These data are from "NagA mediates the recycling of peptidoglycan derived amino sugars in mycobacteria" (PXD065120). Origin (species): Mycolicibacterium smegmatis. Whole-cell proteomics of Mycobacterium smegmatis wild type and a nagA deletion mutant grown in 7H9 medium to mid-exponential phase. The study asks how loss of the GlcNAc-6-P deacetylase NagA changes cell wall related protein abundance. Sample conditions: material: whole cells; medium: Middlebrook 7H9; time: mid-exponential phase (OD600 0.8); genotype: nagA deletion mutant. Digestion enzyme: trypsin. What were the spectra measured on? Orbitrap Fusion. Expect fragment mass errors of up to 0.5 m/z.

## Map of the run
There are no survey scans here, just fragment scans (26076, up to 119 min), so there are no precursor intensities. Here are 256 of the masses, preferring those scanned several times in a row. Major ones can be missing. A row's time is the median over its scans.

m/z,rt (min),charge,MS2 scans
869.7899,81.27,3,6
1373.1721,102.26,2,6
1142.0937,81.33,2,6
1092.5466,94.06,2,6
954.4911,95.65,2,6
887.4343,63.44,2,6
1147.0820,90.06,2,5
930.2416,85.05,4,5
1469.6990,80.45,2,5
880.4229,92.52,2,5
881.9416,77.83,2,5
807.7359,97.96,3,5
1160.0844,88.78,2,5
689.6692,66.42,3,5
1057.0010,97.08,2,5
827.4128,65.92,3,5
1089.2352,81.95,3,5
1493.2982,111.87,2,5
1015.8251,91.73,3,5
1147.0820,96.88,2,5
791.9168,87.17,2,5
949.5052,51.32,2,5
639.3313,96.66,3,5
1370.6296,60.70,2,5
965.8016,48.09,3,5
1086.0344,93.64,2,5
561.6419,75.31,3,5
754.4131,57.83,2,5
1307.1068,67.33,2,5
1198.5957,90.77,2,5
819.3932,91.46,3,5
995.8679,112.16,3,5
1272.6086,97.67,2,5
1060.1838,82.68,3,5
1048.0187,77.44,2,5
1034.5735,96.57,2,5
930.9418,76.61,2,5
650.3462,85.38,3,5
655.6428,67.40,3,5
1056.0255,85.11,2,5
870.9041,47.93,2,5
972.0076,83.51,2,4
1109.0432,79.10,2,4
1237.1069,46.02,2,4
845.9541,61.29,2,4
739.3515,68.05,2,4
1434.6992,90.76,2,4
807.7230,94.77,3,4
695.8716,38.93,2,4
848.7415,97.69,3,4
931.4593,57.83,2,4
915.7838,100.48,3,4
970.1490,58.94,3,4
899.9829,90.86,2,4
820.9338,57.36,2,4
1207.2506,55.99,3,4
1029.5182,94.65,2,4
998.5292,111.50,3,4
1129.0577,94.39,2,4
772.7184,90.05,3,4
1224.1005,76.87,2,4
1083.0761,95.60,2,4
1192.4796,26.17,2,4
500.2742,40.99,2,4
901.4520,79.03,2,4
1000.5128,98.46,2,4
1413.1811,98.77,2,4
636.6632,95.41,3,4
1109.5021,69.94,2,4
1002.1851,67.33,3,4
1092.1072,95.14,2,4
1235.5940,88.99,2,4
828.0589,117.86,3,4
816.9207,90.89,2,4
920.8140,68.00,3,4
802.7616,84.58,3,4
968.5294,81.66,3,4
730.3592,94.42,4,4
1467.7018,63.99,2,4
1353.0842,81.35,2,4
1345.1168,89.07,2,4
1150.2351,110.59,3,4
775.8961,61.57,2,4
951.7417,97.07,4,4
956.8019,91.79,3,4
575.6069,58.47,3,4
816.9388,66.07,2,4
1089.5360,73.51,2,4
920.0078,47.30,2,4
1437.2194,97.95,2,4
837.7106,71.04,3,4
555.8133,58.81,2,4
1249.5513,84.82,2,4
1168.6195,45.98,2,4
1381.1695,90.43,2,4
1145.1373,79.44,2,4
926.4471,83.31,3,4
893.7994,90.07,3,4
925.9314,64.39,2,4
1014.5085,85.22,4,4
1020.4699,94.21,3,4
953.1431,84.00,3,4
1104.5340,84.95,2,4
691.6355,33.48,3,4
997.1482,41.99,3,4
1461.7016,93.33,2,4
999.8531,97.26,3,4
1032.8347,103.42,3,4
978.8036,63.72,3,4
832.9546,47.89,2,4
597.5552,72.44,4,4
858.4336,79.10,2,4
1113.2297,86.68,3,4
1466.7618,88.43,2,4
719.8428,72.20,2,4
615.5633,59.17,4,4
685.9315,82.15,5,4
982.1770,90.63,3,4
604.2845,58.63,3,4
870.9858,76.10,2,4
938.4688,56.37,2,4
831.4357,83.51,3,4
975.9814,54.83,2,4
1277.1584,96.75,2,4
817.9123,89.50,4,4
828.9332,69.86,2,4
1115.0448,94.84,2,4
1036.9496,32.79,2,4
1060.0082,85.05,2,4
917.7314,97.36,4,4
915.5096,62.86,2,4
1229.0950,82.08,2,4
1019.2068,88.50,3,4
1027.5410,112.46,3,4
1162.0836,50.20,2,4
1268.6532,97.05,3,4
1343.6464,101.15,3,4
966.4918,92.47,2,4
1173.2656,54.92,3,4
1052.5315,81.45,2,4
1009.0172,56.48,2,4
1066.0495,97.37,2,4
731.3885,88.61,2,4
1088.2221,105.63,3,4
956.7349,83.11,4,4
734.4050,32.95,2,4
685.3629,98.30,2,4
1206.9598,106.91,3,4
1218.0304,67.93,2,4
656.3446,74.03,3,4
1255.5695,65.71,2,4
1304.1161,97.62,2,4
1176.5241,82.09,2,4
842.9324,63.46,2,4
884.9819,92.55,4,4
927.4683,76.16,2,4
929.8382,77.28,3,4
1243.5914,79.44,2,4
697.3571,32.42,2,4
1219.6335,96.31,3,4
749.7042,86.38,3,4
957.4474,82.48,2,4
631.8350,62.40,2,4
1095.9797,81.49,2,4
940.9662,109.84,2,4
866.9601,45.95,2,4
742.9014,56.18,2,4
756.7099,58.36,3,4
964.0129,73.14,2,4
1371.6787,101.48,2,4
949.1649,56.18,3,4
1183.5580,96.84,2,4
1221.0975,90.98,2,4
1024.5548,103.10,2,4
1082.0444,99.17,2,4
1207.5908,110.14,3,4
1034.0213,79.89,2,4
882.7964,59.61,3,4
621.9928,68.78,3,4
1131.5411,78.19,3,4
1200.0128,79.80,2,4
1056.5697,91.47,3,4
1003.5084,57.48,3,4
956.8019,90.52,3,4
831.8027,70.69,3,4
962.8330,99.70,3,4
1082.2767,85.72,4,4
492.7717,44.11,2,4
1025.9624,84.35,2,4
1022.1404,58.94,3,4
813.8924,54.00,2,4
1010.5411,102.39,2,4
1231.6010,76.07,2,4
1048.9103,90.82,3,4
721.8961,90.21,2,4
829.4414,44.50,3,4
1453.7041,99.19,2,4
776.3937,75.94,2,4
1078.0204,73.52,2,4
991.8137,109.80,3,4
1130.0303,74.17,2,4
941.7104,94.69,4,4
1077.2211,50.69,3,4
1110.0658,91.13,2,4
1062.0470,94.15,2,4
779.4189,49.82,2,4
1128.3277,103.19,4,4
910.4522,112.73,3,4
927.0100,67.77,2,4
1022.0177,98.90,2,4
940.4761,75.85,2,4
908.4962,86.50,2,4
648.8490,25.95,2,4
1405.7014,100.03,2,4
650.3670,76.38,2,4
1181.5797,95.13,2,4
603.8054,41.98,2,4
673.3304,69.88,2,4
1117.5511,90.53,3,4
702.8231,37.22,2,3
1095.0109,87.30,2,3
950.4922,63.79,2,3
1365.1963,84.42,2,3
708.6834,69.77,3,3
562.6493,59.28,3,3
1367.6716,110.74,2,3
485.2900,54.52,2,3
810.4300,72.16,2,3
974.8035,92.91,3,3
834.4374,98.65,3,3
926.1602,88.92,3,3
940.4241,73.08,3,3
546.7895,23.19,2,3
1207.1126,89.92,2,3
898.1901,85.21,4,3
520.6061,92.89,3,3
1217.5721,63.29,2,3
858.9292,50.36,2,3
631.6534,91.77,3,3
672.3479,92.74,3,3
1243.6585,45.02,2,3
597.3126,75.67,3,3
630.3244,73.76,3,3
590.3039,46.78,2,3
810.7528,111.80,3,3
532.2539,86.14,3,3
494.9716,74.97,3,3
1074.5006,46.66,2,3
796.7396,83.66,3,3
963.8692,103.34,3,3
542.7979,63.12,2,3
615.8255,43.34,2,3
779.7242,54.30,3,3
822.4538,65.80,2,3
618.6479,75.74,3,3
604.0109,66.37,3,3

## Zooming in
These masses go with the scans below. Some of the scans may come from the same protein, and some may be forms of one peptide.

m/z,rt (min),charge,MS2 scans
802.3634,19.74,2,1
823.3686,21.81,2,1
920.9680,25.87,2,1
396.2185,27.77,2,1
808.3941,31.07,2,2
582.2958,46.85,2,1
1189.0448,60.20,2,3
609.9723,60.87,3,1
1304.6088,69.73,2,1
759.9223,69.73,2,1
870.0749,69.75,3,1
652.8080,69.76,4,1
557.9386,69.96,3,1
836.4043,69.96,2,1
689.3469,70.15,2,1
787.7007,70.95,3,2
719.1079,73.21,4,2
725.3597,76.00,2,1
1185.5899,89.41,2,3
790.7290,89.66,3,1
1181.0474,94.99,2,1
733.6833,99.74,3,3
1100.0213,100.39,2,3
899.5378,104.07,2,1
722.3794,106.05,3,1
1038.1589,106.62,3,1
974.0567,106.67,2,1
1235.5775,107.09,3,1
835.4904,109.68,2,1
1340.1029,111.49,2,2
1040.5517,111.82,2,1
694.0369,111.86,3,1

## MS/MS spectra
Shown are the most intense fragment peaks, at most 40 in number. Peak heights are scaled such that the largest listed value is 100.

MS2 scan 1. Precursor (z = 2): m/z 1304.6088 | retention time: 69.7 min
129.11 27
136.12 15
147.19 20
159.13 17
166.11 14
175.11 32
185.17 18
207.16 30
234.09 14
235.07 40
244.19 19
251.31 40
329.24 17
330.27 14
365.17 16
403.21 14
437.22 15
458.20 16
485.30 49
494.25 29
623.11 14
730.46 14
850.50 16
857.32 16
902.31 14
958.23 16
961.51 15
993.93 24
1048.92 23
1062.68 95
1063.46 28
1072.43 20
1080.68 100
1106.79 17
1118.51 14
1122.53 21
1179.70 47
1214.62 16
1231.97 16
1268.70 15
Proposed sequence: LHPHPPQGNPLGEDFDYAEEFAK, probability 0.90
Labelled peaks:
y19^2: 1062.68
b4: 485.30
y21^2: 1179.70
b2: 251.31
y4: 494.25
y1-H2O: 129.11
y1: 147.19
y3: 365.17
y7: 857.32
b9-NH3: 961.51
imm(Y): 136.12

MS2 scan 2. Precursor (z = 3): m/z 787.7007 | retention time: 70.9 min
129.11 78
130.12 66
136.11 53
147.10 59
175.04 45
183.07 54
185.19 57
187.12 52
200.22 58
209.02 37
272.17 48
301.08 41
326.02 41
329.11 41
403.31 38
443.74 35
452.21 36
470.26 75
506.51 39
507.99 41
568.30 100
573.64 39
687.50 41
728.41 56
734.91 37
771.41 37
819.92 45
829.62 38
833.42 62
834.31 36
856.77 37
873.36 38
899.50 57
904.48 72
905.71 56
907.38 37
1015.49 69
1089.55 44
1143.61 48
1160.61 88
Proposed sequence: QGDPLDTETMIGAQASNDQLEK, probability 0.90
Labelled peaks:
y11: 1160.61
y1-H2O: 129.11
y8: 904.48
y7: 833.42
y1: 147.10
b3: 301.08
y7 M+1: 834.31

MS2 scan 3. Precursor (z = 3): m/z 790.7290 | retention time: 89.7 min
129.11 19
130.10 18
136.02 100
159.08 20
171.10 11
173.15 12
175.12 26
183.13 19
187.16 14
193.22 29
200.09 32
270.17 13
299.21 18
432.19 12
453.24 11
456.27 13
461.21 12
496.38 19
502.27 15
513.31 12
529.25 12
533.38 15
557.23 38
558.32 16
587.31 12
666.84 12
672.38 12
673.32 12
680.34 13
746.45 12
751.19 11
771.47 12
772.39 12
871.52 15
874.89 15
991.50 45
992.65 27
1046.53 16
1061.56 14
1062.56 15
Proposed sequence: AQLGGDLNGGYYVAPTIFTGNNK, probability 0.90
Labelled peaks:
imm(Y): 136.02
y9: 991.50
b2: 200.09
y9 M+1: 992.65
y1-H2O: 129.11
b2-NH3: 183.13
y9^2: 496.38
b11: 1046.53
y10: 1062.56
y5: 533.38
y6: 680.34
y4: 432.19

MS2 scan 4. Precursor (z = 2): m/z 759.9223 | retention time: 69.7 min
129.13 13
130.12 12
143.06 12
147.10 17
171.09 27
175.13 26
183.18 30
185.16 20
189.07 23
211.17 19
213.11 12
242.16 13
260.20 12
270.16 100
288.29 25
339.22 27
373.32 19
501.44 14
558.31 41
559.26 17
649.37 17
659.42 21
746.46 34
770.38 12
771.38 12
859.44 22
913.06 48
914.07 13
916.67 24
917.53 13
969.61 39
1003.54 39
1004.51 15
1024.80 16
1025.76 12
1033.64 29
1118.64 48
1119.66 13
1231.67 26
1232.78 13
Proposed sequence: STVLDSGLSTGQLIK, probability 0.99
Labelled peaks:
b3-H2O: 270.16
y11: 1118.64
y5: 558.31
y10: 1003.54
y7: 746.46
b2-H2O: 171.09
y12: 1231.67
b3: 288.29
y9: 916.67
b2: 189.07
y8: 859.44
y6: 659.42
y3: 373.32
y5 M+1: 559.26
y1: 147.10
y10 M+1: 1004.51
y4: 501.44
y1-H2O: 129.13
y2-H2O: 242.16
y11 M+1: 1119.66
y9 M+1: 917.53
y12 M+1: 1232.78
y2 or a3: 260.20

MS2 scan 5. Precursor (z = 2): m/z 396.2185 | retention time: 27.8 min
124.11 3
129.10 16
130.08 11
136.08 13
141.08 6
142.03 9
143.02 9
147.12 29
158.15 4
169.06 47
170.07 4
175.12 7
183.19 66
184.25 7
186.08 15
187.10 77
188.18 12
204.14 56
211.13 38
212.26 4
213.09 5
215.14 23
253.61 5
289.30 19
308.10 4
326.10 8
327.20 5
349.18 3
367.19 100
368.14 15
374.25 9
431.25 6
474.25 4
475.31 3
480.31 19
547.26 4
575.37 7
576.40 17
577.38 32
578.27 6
Proposed sequence: VDPIYGK, probability 0.99
Labelled peaks:
y3: 367.19
a2: 187.10
y2: 204.14
y5: 577.38
y1: 147.12
b2: 215.14
y5^2: 289.30
y4: 480.31
y1-H2O: 129.10
y2-H2O: 186.08
y3 M+1: 368.14
imm(Y): 136.08
y5 M+1: 578.27
y3-H2O: 349.18

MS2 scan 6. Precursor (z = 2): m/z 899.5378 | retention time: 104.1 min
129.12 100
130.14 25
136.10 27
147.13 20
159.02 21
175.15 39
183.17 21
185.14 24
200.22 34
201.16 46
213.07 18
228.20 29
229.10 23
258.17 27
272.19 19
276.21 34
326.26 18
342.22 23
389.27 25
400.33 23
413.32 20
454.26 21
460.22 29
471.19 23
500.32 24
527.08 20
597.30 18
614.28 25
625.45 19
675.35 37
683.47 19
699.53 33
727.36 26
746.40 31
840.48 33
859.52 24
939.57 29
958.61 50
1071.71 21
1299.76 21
Proposed sequence: KVSLADLIVLAGSAAIEK, probability 0.99
Labelled peaks:
y1-H2O: 129.12
y10: 958.61
y7: 675.35
y2: 276.21
a2: 200.22
b8: 840.48
a7: 699.53
y8: 746.40
y4: 460.22
b2: 228.20
b9: 939.57
y2-H2O: 258.17
b7: 727.36
b6: 614.28
y3: 389.27
y9: 859.52
a4: 400.33
y11: 1071.71
y13: 1299.76
y1: 147.13
b6-NH3: 597.30

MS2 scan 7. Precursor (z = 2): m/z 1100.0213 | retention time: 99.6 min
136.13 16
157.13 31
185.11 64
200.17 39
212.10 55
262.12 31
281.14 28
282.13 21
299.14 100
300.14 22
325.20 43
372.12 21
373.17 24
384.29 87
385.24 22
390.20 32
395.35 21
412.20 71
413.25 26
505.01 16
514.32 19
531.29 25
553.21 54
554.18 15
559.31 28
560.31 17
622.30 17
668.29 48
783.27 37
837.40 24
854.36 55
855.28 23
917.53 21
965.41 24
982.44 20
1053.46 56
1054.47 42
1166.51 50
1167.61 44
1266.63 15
Proposed sequence: SPNIFFNNVLAQADDYQDK, probability 0.99
Labelled peaks:
b3: 299.14
b4: 412.20
b2: 185.11
y9: 1053.46
y7: 854.36
y4: 553.21
y10: 1166.51
y5: 668.29
y10 M+1: 1167.61
y9 M+1: 1054.47
y6: 783.27
y3: 390.20
a2: 157.13
y2: 262.12
b5: 559.31
b3-H2O: 281.14
b4 M+1: 413.25
a5: 531.29
y7-NH3: 837.40
y8-NH3: 965.41
y3-NH3: 373.17
y7 M+1: 855.28
b8-NH3: 917.53
y3-H2O: 372.12
y8: 982.44
imm(Y): 136.13
y4 M+1: 554.18

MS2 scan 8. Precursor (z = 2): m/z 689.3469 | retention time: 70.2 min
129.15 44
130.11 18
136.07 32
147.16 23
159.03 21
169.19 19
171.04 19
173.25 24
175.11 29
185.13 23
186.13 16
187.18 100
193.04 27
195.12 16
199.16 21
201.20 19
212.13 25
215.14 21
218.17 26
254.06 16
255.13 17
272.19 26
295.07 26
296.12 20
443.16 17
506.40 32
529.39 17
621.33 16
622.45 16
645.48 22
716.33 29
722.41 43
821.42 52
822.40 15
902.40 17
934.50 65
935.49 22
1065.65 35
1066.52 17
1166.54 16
Proposed sequence: NPTMLVTDISMR, probability 0.99
Labelled peaks:
y8: 934.50
y7: 821.42
y6: 722.41
y9: 1065.65
y4: 506.40
y1: 175.11
b3-H2O: 295.07
b2: 212.13
y8 M+1: 935.49
a5: 529.39
y9 M+1: 1066.52
b2-NH3: 195.12
y5: 621.33
y10: 1166.54
y7 M+1: 822.40

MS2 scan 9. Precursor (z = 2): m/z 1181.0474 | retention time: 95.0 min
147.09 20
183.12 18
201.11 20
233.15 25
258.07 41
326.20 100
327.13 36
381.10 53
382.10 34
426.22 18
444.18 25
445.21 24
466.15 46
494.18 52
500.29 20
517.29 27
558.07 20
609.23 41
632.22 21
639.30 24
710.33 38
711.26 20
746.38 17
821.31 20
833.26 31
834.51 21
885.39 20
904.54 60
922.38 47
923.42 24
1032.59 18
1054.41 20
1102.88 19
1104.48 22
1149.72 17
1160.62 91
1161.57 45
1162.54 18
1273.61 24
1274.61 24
Same neutral mass as scan 2, in a different charge state, but 24 min later. Shared peaks include that scan's y1, y7, y8 and y11.
Proposed sequence: QGDPLDTETMIGAQASNDQLEK, probability 0.90
Labelled peaks:
y11: 1160.62
y8: 904.54
b4-NH3: 381.10
b5-NH3: 494.18
y11 M+1: 1161.57
b6-NH3: 609.23
b7-NH3: 710.33
y7: 833.26
y4: 517.29
y12: 1273.61
y5: 632.22
b7-NH3 M+1: 711.26
y1: 147.09
y4-NH3: 500.29
y9: 1032.59
y6: 746.38

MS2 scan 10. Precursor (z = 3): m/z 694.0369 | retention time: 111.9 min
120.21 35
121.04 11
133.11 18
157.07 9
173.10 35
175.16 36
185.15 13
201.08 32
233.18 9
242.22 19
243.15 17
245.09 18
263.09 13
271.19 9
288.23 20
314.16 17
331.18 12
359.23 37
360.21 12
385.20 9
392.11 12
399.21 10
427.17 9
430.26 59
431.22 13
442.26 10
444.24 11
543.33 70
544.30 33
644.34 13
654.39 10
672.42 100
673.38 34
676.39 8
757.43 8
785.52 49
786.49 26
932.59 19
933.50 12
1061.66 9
Proposed sequence: SLIQSDIFDEFLELAAIR, probability 0.99
Labelled peaks:
y6: 672.42
y5: 543.33
y4: 430.26
y7: 785.52
y3: 359.23
y1: 175.16
imm(F): 120.21
a2: 173.10
y6 M+1: 673.38
y5 M+1: 544.30
b2: 201.08
y7 M+1: 786.49
y2: 288.23
y8: 932.59
b3: 314.16
y4 M+1: 431.22
b6: 644.34
y8 M+1: 933.50
y3 M+1: 360.21
y6-H2O: 654.39
b4: 442.26
y2-NH3: 271.19
y1-H2O: 157.07
y9: 1061.66
b7: 757.43

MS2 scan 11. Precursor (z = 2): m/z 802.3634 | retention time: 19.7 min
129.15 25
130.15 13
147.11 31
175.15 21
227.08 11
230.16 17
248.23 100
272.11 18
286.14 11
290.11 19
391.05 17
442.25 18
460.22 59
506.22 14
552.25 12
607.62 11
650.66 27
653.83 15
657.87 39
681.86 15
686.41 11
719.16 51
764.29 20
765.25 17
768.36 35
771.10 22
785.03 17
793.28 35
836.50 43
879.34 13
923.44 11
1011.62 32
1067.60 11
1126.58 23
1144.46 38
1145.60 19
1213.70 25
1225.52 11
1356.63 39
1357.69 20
Proposed sequence: SSDTSDSRPPNPDTK, probability 0.99
Labelled peaks:
y2: 248.23
y4: 460.22
b8: 836.50
y12^2: 657.87
b13: 1356.63
b11: 1144.46
y7: 768.36
p-H2O^2: 793.28
y9: 1011.62
y1 or a2: 147.11
y11: 1213.70
y1-H2O: 129.15
y10: 1126.58
b2: 175.15
b13 M+1: 1357.69
b11 M+1: 1145.60
b3: 290.11
b3-H2O: 272.11
y4-H2O: 442.25
b4: 391.05
y2-H2O: 230.16
y9^2: 506.22
y11^2: 607.62

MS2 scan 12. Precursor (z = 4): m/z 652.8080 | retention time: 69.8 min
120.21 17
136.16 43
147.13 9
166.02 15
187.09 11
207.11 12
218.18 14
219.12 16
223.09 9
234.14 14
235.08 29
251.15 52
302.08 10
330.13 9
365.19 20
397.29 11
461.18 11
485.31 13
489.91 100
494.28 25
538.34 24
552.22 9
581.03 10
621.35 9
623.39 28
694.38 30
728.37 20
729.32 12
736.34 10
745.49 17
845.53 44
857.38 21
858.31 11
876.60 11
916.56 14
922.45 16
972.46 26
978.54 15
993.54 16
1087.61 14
Same neutral mass as scan 1, at another charge and at about the same time. The peaks in common include that scan's b2, b4, y1, y3, y4 and y7.
Proposed sequence: LHPHPPQGNPLGEDFDYAEEFAK, probability 0.99
Labelled peaks:
b9^2: 489.91
b2: 251.15
imm(Y): 136.16
y6: 694.38
y5 or b12^2: 623.39
y8: 972.46
y4: 494.28
b10^2: 538.34
y7: 857.38
y3: 365.19
imm(F): 120.21
b14^2: 745.49
b18^2: 993.54
b9: 978.54
y2: 218.18
b4: 485.31
y7 M+1: 858.31
b16^2: 876.60
b14-H2O^2: 736.34
b3-H2O: 330.13
y1: 147.13
a2: 223.09

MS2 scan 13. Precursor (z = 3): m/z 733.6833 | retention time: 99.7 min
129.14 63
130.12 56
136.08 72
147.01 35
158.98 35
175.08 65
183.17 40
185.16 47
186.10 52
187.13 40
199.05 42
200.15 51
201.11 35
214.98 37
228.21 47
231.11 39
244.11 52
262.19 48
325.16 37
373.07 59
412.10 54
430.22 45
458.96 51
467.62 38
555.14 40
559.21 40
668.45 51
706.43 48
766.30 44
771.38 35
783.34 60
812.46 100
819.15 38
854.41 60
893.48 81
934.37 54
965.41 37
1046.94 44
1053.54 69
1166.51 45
Same neutral mass as scan 7, in a different charge state and at about the same time. The peaks in common include scan 7's b2, y2, y5, y6, y7, y9 and y10.
Proposed sequence: SPNIFFNNVLAQADDYQDK, probability 0.99
Labelled peaks:
imm(Y): 136.08
y9: 1053.54
y1-H2O: 129.14
y6: 783.34
y7: 854.41
y5: 668.45
b6: 706.43
y2: 262.19
b2: 185.16
y10: 1166.51
b14^2 or y6-NH3: 766.30
y1: 147.01

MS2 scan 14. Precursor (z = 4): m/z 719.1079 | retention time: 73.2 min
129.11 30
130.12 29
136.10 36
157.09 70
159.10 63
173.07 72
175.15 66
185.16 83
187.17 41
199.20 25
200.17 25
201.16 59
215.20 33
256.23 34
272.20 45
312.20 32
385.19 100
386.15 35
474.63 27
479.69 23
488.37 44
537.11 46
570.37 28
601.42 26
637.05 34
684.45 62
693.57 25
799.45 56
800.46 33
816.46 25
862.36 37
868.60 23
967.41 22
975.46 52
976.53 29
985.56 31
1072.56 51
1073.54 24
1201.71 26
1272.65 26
Proposed sequence: IADRM[Oxidation]EENLESIALAESWDNGKPIR, probability 0.99
Labelled peaks:
y3: 385.19
b2: 185.16
y1-H2O or a2: 157.09
y1: 175.15
imm(W): 159.10
y6: 684.45
y7: 799.45
b8: 975.46
y9: 1072.56
a3: 272.20
b8^2: 488.37
y3 M+1: 386.15
y11^2: 637.05
y7 M+1: 800.46
y8: 985.56
b8 M+1: 976.53
y5: 570.37
y10: 1201.71
y10^2: 601.42
y11: 1272.65
y12^2: 693.57
y9 M+1: 1073.54

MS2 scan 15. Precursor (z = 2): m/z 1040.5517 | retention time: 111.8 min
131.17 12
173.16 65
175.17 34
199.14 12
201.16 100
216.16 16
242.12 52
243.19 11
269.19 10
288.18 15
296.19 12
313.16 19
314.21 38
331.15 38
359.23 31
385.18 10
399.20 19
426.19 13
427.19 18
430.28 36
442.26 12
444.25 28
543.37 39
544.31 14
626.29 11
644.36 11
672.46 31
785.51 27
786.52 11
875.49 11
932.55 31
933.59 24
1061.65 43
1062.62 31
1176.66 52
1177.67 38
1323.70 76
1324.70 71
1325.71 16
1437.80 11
The same neutral mass as scan 10, at another charge and at about the same time. Recurring here: scan 10's y2, y3, y4, y5, y6, y7, y8 and y9.
Proposed sequence: SLIQSDIFDEFLELAAIR, probability 0.99
Labelled peaks:
b2: 201.16
y11: 1323.70
y11 M+1: 1324.70
a2: 173.16
y10: 1176.66
y9: 1061.65
y5: 543.37
b3: 314.21
y10 M+1: 1177.67
y4: 430.28
y1: 175.17
y8: 932.55
y9 M+1: 1062.62
y6: 672.46
y3: 359.23
y7: 785.51
y8 M+1: 933.59
y2: 288.18
y5 M+1: 544.31
b4: 442.26
b3-H2O: 296.19
b6-H2O: 626.29
b6: 644.36
y7 M+1: 786.52

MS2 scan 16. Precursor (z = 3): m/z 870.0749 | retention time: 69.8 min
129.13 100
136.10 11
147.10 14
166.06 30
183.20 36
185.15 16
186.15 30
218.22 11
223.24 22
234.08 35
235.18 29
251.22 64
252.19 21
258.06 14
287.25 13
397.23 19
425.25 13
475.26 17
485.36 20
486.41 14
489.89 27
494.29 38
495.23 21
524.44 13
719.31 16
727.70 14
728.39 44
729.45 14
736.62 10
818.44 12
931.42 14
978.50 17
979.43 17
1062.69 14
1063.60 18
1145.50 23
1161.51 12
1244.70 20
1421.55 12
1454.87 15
Same neutral mass as scan 12, in a different charge state and at about the same time. Shared peaks include scan 12's b2, b4, b9, b9^2, y1, y2 and y4.
Proposed sequence: LHPHPPQGNPLGEDFDYAEEFAK, probability 0.90
Labelled peaks:
y1-H2O: 129.13
b2: 251.22
y4: 494.29
y3^2: 183.20
b9^2: 489.89
a2: 223.24
b4: 485.36
b11^3: 397.23
b9: 978.50
y1: 147.10
y19^2: 1062.69
imm(Y): 136.10
y2: 218.22
b14-H2O^2: 736.62

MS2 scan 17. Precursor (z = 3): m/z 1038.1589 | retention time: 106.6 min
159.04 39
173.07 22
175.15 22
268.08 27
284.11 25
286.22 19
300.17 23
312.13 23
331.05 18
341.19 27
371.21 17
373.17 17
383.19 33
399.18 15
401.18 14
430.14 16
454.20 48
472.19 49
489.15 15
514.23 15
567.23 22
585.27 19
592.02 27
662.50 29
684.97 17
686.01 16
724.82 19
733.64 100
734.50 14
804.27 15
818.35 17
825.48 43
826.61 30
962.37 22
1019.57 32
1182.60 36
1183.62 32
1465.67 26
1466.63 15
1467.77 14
Proposed sequence: ADLTALMTQSQDWWPADYGHYGGLFIR, probability 0.99
Labelled peaks:
y13^2: 733.64
b5: 472.19
b5-H2O: 454.20
y7: 825.48
y10: 1182.60
b4-H2O: 383.19
y10 M+1: 1183.62
y9: 1019.57
y6: 662.50
y10^2: 592.02
y13: 1465.67
b3: 300.17
y1: 175.15
b6-H2O: 567.23
b6: 585.27
y13-NH3^2 or y13-H2O^2: 724.82
a4: 373.17
y12^2: 684.97
y13 M+1: 1466.63
b4: 401.18

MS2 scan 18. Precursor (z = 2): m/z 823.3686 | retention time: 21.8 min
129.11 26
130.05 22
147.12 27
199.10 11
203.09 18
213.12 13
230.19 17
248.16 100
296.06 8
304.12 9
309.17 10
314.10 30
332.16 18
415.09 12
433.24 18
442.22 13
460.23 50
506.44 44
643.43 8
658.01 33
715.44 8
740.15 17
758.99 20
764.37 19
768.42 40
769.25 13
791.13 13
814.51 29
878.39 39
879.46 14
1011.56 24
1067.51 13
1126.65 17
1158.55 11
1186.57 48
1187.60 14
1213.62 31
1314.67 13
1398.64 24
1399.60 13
Compared with scan 11, this peptide measures about 42.01 Da heavier. The peaks in common include that scan's y2, y4, y7, y9, y9^2, y10, y11 and y12^2. Shifted by that mass: scan 11's b3 to 332.16, b4 to 433.24, b8 to 878.39, b11 to 1186.57, b13 to 1398.64.
Proposed sequence: [Acetyl]-SSDTSDSRPPNPDTK, probability 0.99
Labelled peaks:
y2: 248.16
y4: 460.23
b11: 1186.57
y9^2: 506.44
y7: 768.42
b8: 878.39
y12^2: 658.01
y11: 1213.62
b3-H2O: 314.10
p-H2O^2: 814.51
y1: 147.12
y1-H2O: 129.11
b13: 1398.64
y9: 1011.56
b1: 130.05
y14^2: 758.99
b4: 433.24
b3: 332.16
y10: 1126.65
y2-H2O: 230.19
b8 M+1: 879.46
b11 M+1: 1187.60
y7 M+1: 769.25
y12: 1314.67
y4-H2O: 442.22
b13 M+1: 1399.60
b4-H2O: 415.09
a11: 1158.55
b2-H2O: 199.10
a3: 304.12
y13^2: 715.44

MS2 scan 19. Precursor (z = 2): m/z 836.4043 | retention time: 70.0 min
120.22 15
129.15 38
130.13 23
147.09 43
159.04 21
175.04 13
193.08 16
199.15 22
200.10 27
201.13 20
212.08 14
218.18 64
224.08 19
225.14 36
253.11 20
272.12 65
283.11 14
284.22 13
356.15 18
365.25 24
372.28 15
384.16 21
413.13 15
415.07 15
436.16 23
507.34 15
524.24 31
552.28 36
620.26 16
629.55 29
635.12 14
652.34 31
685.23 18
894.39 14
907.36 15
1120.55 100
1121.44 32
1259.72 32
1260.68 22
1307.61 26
Proposed sequence: WLDHPEELSEAFAK, probability 0.99
Labelled peaks:
y10: 1120.55
a2: 272.12
y2: 218.18
y1: 147.09
y1-H2O: 129.15
b4: 552.28
y10 M+1: 1121.44
a4: 524.24
y6: 652.34
y11^2: 629.55
y2-H2O: 200.10
b11: 1307.61
y3: 365.25
y4: 436.16
b7: 907.36
imm(F): 120.22
b3: 415.07
y8: 894.39

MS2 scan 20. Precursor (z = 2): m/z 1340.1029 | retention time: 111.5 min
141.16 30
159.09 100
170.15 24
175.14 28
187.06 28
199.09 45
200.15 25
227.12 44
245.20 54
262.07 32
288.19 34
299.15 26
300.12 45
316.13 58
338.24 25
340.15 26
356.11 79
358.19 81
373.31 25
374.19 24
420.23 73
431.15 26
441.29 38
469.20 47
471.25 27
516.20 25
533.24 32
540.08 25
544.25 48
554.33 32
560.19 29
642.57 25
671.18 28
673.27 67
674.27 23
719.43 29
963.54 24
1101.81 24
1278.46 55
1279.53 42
Proposed sequence: EDIWEPEEILFGEEDEWLGTDK, probability 0.90
Labelled peaks:
imm(W): 159.09
b3: 358.19
y4: 420.23
b5: 673.27
y11: 1278.46
b2: 245.20
b4: 544.25
b2-H2O: 227.12
y11 M+1: 1279.53
y2: 262.07
y5: 533.24
y6: 719.43
b3-H2O: 340.15
a4 or y5-NH3: 516.20
y8: 963.54
b5 M+1: 674.27

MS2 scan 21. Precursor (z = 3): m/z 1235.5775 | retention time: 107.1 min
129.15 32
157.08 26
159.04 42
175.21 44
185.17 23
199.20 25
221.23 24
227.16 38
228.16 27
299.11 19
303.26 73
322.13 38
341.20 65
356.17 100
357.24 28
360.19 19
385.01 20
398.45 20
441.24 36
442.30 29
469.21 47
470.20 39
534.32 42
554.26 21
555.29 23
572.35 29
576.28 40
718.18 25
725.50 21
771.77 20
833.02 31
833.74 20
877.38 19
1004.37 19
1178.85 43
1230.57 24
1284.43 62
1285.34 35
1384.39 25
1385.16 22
Proposed sequence: TFGFGFGREDIWEPEEILFGEEDEWLGTDKR, probability 0.60 or another sequence or form, probability 0.40
Labelled peaks:
y2: 303.26
y1: 175.21
imm(W): 159.04
y5: 576.28
b4^2: 227.16
y1-H2O: 157.08
y12^2: 718.18
y10-H2O or y20-H2O^2: 1230.57
a2: 221.23
b13^2: 771.77
y8: 1004.37

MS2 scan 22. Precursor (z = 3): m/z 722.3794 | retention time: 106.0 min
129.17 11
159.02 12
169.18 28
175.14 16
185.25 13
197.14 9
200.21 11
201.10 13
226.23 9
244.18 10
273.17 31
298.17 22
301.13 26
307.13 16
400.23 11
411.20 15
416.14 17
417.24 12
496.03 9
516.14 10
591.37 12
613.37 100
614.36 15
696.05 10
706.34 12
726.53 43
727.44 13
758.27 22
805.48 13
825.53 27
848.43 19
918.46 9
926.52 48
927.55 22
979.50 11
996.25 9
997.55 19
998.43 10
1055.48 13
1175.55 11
Proposed sequence: NWDVNEPAELATVLPVLER, probability 0.99
Labelled peaks:
y5: 613.37
y8: 926.52
y6: 726.53
a2: 273.17
y7: 825.53
b2: 301.13
y8 M+1: 927.55
b6: 758.27
y9: 997.55
b3: 416.14
y5^2: 307.13
y1: 175.14
y5 M+1: 614.36
b9: 1055.48
y6 M+1: 727.44
imm(W): 159.02
y3: 417.24
y3-NH3: 400.23
y9 M+1: 998.43
b18^2: 996.25

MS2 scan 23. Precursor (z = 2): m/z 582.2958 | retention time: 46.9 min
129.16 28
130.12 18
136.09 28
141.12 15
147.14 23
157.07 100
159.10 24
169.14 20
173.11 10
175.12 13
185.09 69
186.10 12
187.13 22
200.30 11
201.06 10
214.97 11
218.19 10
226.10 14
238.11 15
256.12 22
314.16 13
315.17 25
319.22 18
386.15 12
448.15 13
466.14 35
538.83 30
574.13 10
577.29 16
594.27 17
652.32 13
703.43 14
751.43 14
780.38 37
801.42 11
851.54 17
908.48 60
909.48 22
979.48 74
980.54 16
Proposed sequence: SPAGAWQFTAK, probability 0.99
Labelled peaks:
a2: 157.07
y9: 979.48
b2: 185.09
y8: 908.48
y6: 780.38
y4: 466.14
y10^2: 538.83
y1-H2O: 129.16
imm(W): 159.10
y1: 147.14
y8 M+1: 909.48
b3: 256.12
y3: 319.22
y5: 594.27
y7: 851.54
y9 M+1: 980.54
y5-NH3: 577.29
b3-H2O: 238.11
y4-H2O: 448.15
y2: 218.19

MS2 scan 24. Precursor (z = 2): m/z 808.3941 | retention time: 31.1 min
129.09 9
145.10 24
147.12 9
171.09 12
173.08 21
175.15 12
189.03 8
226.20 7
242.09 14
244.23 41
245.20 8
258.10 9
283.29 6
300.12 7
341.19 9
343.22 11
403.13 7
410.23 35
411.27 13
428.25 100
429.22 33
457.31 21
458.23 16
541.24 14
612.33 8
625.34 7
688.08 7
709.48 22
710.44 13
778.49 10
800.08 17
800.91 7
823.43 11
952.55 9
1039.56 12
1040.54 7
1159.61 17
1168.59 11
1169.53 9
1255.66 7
Proposed sequence: TASTSESENPAIPSPK, probability 0.99
Labelled peaks:
y4: 428.25
y2: 244.23
y4-H2O: 410.23
y4 M+1: 429.22
a2: 145.10
y7: 709.48
b2: 173.08
y5: 541.24
b3-H2O: 242.09
y7 M+1: 710.44
y10: 1039.56
b4-H2O: 343.22
y8: 823.43
y11: 1168.59
y9: 952.55
y11 M+1: 1169.53
y1: 147.12
y1-H2O: 129.09
y6: 612.33
y12: 1255.66
y10 M+1: 1040.54
y8-H2O^2: 403.13
y2-H2O: 226.20

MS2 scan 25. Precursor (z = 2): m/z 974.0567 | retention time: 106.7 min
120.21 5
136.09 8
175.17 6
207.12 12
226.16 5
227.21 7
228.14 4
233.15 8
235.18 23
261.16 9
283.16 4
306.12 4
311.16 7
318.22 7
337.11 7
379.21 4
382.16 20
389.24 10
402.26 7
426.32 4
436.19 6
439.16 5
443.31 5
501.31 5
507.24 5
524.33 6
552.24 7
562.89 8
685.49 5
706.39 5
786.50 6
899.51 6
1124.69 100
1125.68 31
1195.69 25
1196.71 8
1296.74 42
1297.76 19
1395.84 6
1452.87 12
Proposed sequence: AYFLGVTAPQLTALVGGLR, probability 0.99
Labelled peaks:
y11: 1124.69
y13: 1296.74
y11 M+1: 1125.68
y12: 1195.69
b2: 235.18
b3: 382.16
y13 M+1: 1297.76
y15: 1452.87
a2: 207.12
y12 M+1: 1196.71
imm(Y): 136.09
y11^2: 562.89
b5: 552.24
y4: 402.26
a5: 524.33
y1: 175.17
y9: 899.51
y14: 1395.84
y8: 786.50
y7: 685.49
y5: 501.31
imm(F): 120.21

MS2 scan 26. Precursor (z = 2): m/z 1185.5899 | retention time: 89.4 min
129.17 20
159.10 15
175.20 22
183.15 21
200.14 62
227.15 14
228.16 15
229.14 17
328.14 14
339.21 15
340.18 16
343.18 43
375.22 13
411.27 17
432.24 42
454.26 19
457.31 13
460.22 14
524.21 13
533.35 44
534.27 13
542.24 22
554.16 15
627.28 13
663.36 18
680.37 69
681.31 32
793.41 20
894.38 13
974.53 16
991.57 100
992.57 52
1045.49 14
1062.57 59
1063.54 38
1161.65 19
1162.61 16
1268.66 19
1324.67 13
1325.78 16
The same neutral mass as scan 3, at another charge and at about the same time. Shared peaks include that scan's b2, y4, y5, y6, y9 and y10.
Proposed sequence: AQLGGDLNGGYYVAPTIFTGNNK, probability 0.99
Labelled peaks:
y9: 991.57
y6: 680.37
b2: 200.14
y10: 1062.57
y9 M+1: 992.57
y5: 533.35
y4: 432.24
y10 M+1: 1063.54
y6 M+1: 681.31
b6: 542.24
b2-NH3: 183.15
y1-H2O: 129.17
y7: 793.41
y11: 1161.65
y11 M+1: 1162.61
y9-NH3: 974.53
y10-NH3: 1045.49
a7: 627.28
y3: 375.22
y8: 894.38
y12: 1324.67
y5 M+1: 534.27
b6-H2O: 524.21

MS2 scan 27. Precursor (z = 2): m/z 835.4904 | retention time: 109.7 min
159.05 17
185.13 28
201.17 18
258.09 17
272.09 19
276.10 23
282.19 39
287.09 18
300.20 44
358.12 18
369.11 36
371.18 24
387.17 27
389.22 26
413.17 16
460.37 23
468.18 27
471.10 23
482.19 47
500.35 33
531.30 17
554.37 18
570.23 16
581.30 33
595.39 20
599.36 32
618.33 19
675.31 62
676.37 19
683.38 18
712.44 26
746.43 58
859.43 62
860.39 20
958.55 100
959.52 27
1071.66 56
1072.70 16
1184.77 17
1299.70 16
Compared with scan 6, the neutral mass is about 128.09 Da lighter. Shared peaks include that scan's y3, y4, y7, y8, y9, y10, y11 and y13. Shifted by that mass: that scan's b7 to 599.36 (b6 here), b8 to 712.44 (b7 here).
Proposed sequence: VSLADLIVLAGSAAIEK, probability 0.99
Labelled peaks:
y10: 958.55
y7: 675.31
y9: 859.43
y8: 746.43
y11: 1071.66
b3: 300.20
b3-H2O: 282.19
b6-H2O: 581.30
b6: 599.36
y10 M+1: 959.52
b5-H2O: 468.18
y3: 389.22
b7: 712.44
b4: 371.18
y2: 276.10
y4: 460.37
y9 M+1: 860.39
y6: 618.33
y7 M+1: 676.37
a3: 272.09
y2-H2O: 258.09
y5: 531.30
y12: 1184.77
a2: 159.05
y13: 1299.70
y11 M+1: 1072.70

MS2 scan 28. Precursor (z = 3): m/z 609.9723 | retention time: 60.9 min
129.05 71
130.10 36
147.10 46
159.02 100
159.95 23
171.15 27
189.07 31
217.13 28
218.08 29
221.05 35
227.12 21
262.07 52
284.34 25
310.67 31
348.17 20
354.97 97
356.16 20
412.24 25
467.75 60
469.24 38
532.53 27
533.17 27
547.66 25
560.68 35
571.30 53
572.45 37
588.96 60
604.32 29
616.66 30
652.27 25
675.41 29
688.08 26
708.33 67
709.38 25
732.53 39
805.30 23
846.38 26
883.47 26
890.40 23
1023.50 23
Against scan 19, the neutral mass is about 156.10 Da heavier. The peaks in common include that scan's y1, y2 and y6. Shifted by that mass: scan 19's b3 to 571.30 (b4 here), b4 to 708.33 (b5 here).
Proposed sequence: RWLDHPEELSEAFAK, probability 0.99
Labelled peaks:
imm(W): 159.02
b5^2: 354.97
a1 or y1-H2O: 129.05
b5: 708.33
b7^2: 467.75
b9^2: 588.96
b4: 571.30
y1: 147.10
b12^2: 732.53
y10^2: 560.68
y2: 218.08
p-H2O^3: 604.32
b8^2: 532.53
b11-H2O^2: 688.08
y6: 652.27
b5 M+1: 709.38
b6: 805.30
y9: 1023.50
y3-NH3: 348.17

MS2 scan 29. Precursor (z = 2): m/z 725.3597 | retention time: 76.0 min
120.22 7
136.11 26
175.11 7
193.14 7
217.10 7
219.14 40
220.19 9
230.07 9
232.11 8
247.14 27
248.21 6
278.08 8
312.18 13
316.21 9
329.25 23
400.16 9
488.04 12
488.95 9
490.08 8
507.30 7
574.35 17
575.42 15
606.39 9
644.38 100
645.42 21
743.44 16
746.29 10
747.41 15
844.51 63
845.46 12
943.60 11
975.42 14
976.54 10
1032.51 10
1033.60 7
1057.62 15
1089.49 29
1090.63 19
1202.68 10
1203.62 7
Proposed sequence: DGGYNVTVPFAPGR, probability 0.99
Labelled peaks:
y6: 644.38
y8: 844.51
imm(Y): 136.11
y3: 329.25
y6 M+1: 645.42
y7: 743.44
y10: 1057.62
y3-NH3: 312.18
y8 M+1: 845.46
y9: 943.60
b10-H2O: 1032.51
y11-H2O: 1202.68
b3: 230.07
b6: 606.39
y4: 400.16
y2: 232.11
y1: 175.11
b5: 507.30
imm(F): 120.22

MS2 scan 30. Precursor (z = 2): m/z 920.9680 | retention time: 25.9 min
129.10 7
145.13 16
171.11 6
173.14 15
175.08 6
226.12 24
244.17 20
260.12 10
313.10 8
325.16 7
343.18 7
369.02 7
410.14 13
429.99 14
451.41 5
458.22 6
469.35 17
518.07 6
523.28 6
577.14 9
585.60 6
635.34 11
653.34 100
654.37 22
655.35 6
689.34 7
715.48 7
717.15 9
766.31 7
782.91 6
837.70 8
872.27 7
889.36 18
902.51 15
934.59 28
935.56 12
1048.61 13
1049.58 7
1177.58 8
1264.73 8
Compared with scan 24, the neutral mass is about 225.15 Da heavier. Recurring here: scan 24's b2 and y2. Moved by the same mass: that scan's y4 to 653.34 (y6 here), y6 to 837.70 (y8 here), y7 to 934.59 (y9 here), y8 to 1048.61 (y10 here), y9 to 1177.58 (y11 here).
Proposed sequence: TASTSESENPAIPSPKPK, probability 0.99
Labelled peaks:
y6: 653.34
y9: 934.59
y2-H2O: 226.12
y6 M+1: 654.37
y2: 244.17
b9-H2O: 889.36
y4: 469.35
a2: 145.13
b2: 173.14
y10: 1048.61
y9 M+1: 935.56
y6-H2O: 635.34
b3: 260.12
b6: 577.14
y8: 837.70
y11: 1177.58
y12: 1264.73
y1-H2O: 129.10
y10 M+1: 1049.58
b4-H2O: 343.18
y4-H2O: 451.41

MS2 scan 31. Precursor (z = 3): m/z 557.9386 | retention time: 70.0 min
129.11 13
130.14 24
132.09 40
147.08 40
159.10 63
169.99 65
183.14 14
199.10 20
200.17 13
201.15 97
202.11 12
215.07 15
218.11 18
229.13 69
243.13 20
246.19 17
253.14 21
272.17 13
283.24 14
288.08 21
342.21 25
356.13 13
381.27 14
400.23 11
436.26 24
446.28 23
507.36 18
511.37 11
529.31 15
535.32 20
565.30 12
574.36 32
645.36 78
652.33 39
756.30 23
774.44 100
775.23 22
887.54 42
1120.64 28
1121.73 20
Same neutral mass as scan 19, at another charge and at about the same time. The peaks in common include that scan's y1, y2, y4, y6 and y10.
Proposed sequence: WLDHPEELSEAFAK, probability 0.99
Labelled peaks:
y2-NH3: 201.15
b11-H2O^2: 645.36
imm(W): 159.10
y1: 147.08
y6: 652.33
y10: 1120.64
y4: 436.26
y1-NH3: 130.14
y10 M+1: 1121.73
y2: 218.11
y3^2: 183.14
y5^2: 283.24
y1-H2O: 129.11
a2: 272.17
y5: 565.30

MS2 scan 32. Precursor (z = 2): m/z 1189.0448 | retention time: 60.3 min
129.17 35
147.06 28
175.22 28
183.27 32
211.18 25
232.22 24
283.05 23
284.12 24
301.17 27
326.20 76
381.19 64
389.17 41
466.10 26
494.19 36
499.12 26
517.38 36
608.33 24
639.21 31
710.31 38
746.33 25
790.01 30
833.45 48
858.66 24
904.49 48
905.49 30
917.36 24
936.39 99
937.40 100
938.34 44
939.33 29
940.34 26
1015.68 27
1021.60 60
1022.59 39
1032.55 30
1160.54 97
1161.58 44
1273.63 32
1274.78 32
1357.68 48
Relative to scan 2, this peptide measures about 15.99 Da heavier. Shared peaks include that scan's b3, y1, y7, y8 and y11.
Proposed sequence: QGDPLDTETM[Oxidation]IGAQASNDQLEK, probability 0.99
Labelled peaks:
y11: 1160.54
b4-NH3: 381.19
y8: 904.49
y7: 833.45
y11 M+1: 1161.58
y3: 389.17
b7-NH3: 710.31
b5-NH3: 494.19
y4: 517.38
y1-H2O: 129.17
y12: 1273.63
y12 M+1: 1274.78
y9: 1032.55
y8 M+1: 905.49
y1: 147.06
b3: 301.17
y6: 746.33
b6-H2O: 608.33
b3-NH3: 284.12
b3-H2O: 283.05

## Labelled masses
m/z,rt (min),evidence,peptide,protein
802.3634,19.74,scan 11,SSDTSDSRPPNPDTK,katG2
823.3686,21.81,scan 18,[Acetyl]-SSDTSDSRPPNPDTK,katG2
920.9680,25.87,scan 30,TASTSESENPAIPSPKPK,katG2
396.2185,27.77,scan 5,VDPIYGK,katG2
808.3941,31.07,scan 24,TASTSESENPAIPSPK,katG2
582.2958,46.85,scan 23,SPAGAWQFTAK,katG2
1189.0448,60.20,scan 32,QGDPLDTETM[Oxidation]IGAQASNDQLEK,Probable aldehyde dehydrogenase (A0QSN7)
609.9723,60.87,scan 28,RWLDHPEELSEAFAK,katG2
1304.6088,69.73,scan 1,LHPHPPQGNPLGEDFDYAEEFAK,katG2
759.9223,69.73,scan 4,STVLDSGLSTGQLIK,katG2
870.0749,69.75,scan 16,LHPHPPQGNPLGEDFDYAEEFAK,katG2
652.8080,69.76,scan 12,LHPHPPQGNPLGEDFDYAEEFAK,katG2
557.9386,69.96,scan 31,WLDHPEELSEAFAK,katG2
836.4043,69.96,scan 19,WLDHPEELSEAFAK,katG2
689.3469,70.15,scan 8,NPTMLVTDISMR,katG2
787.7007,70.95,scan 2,QGDPLDTETMIGAQASNDQLEK,Probable aldehyde dehydrogenase (A0QSN7)
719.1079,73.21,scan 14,IADRM[Oxidation]EENLESIALAESWDNGKPIR,Probable aldehyde dehydrogenase (A0QSN7)
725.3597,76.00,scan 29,DGGYNVTVPFAPGR,katG2
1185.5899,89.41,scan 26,AQLGGDLNGGYYVAPTIFTGNNK,Probable aldehyde dehydrogenase (A0QSN7)
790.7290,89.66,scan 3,AQLGGDLNGGYYVAPTIFTGNNK,Probable aldehyde dehydrogenase (A0QSN7)
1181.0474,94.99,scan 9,QGDPLDTETMIGAQASNDQLEK,Probable aldehyde dehydrogenase (A0QSN7)
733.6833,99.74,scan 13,SPNIFFNNVLAQADDYQDK,Probable aldehyde dehydrogenase (A0QSN7)
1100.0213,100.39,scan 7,SPNIFFNNVLAQADDYQDK,Probable aldehyde dehydrogenase (A0QSN7)
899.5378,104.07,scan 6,KVSLADLIVLAGSAAIEK,katG2
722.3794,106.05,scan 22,NWDVNEPAELATVLPVLER,katG2
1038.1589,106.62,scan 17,ADLTALMTQSQDWWPADYGHYGGLFIR,katG2
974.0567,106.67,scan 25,AYFLGVTAPQLTALVGGLR,katG2
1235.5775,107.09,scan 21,TFGFGFGREDIWEPEEILFGEEDEWLGTDKR (uncertain),"katG2, if the peptide is right"
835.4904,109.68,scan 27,VSLADLIVLAGSAAIEK,katG2
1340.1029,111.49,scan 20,EDIWEPEEILFGEEDEWLGTDK,katG2
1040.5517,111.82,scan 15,SLIQSDIFDEFLELAAIR,Probable aldehyde dehydrogenase (A0QSN7)
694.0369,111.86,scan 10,SLIQSDIFDEFLELAAIR,Probable aldehyde dehydrogenase (A0QSN7)

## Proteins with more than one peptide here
- Scans 1, 4, 5, 6, 8, 11, 12, 16, 17, 18, 19, 20, 22, 23, 24, 25, 27, 28, 29, 30 and 31: 17 peptides of Catalase-peroxidase 2 (katG2, A0QXX7). These scans cover residues 2-34, 54-76, 84-110, 194-215, 355-365, 383-401, 405-419, 468-482, 512-530, 544-561, 565-578 and 621-639 of its 748 residues. Scan 21 may belong here too.
- Scans 2, 3, 7, 9, 10, 13, 14, 15, 26 and 32: 5 peptides of Probable aldehyde dehydrogenase (MSMEG_1543, A0QSN7). These scans cover residues 95-119, 275-293, 315-332, 338-359 and 381-403 of its 514 residues.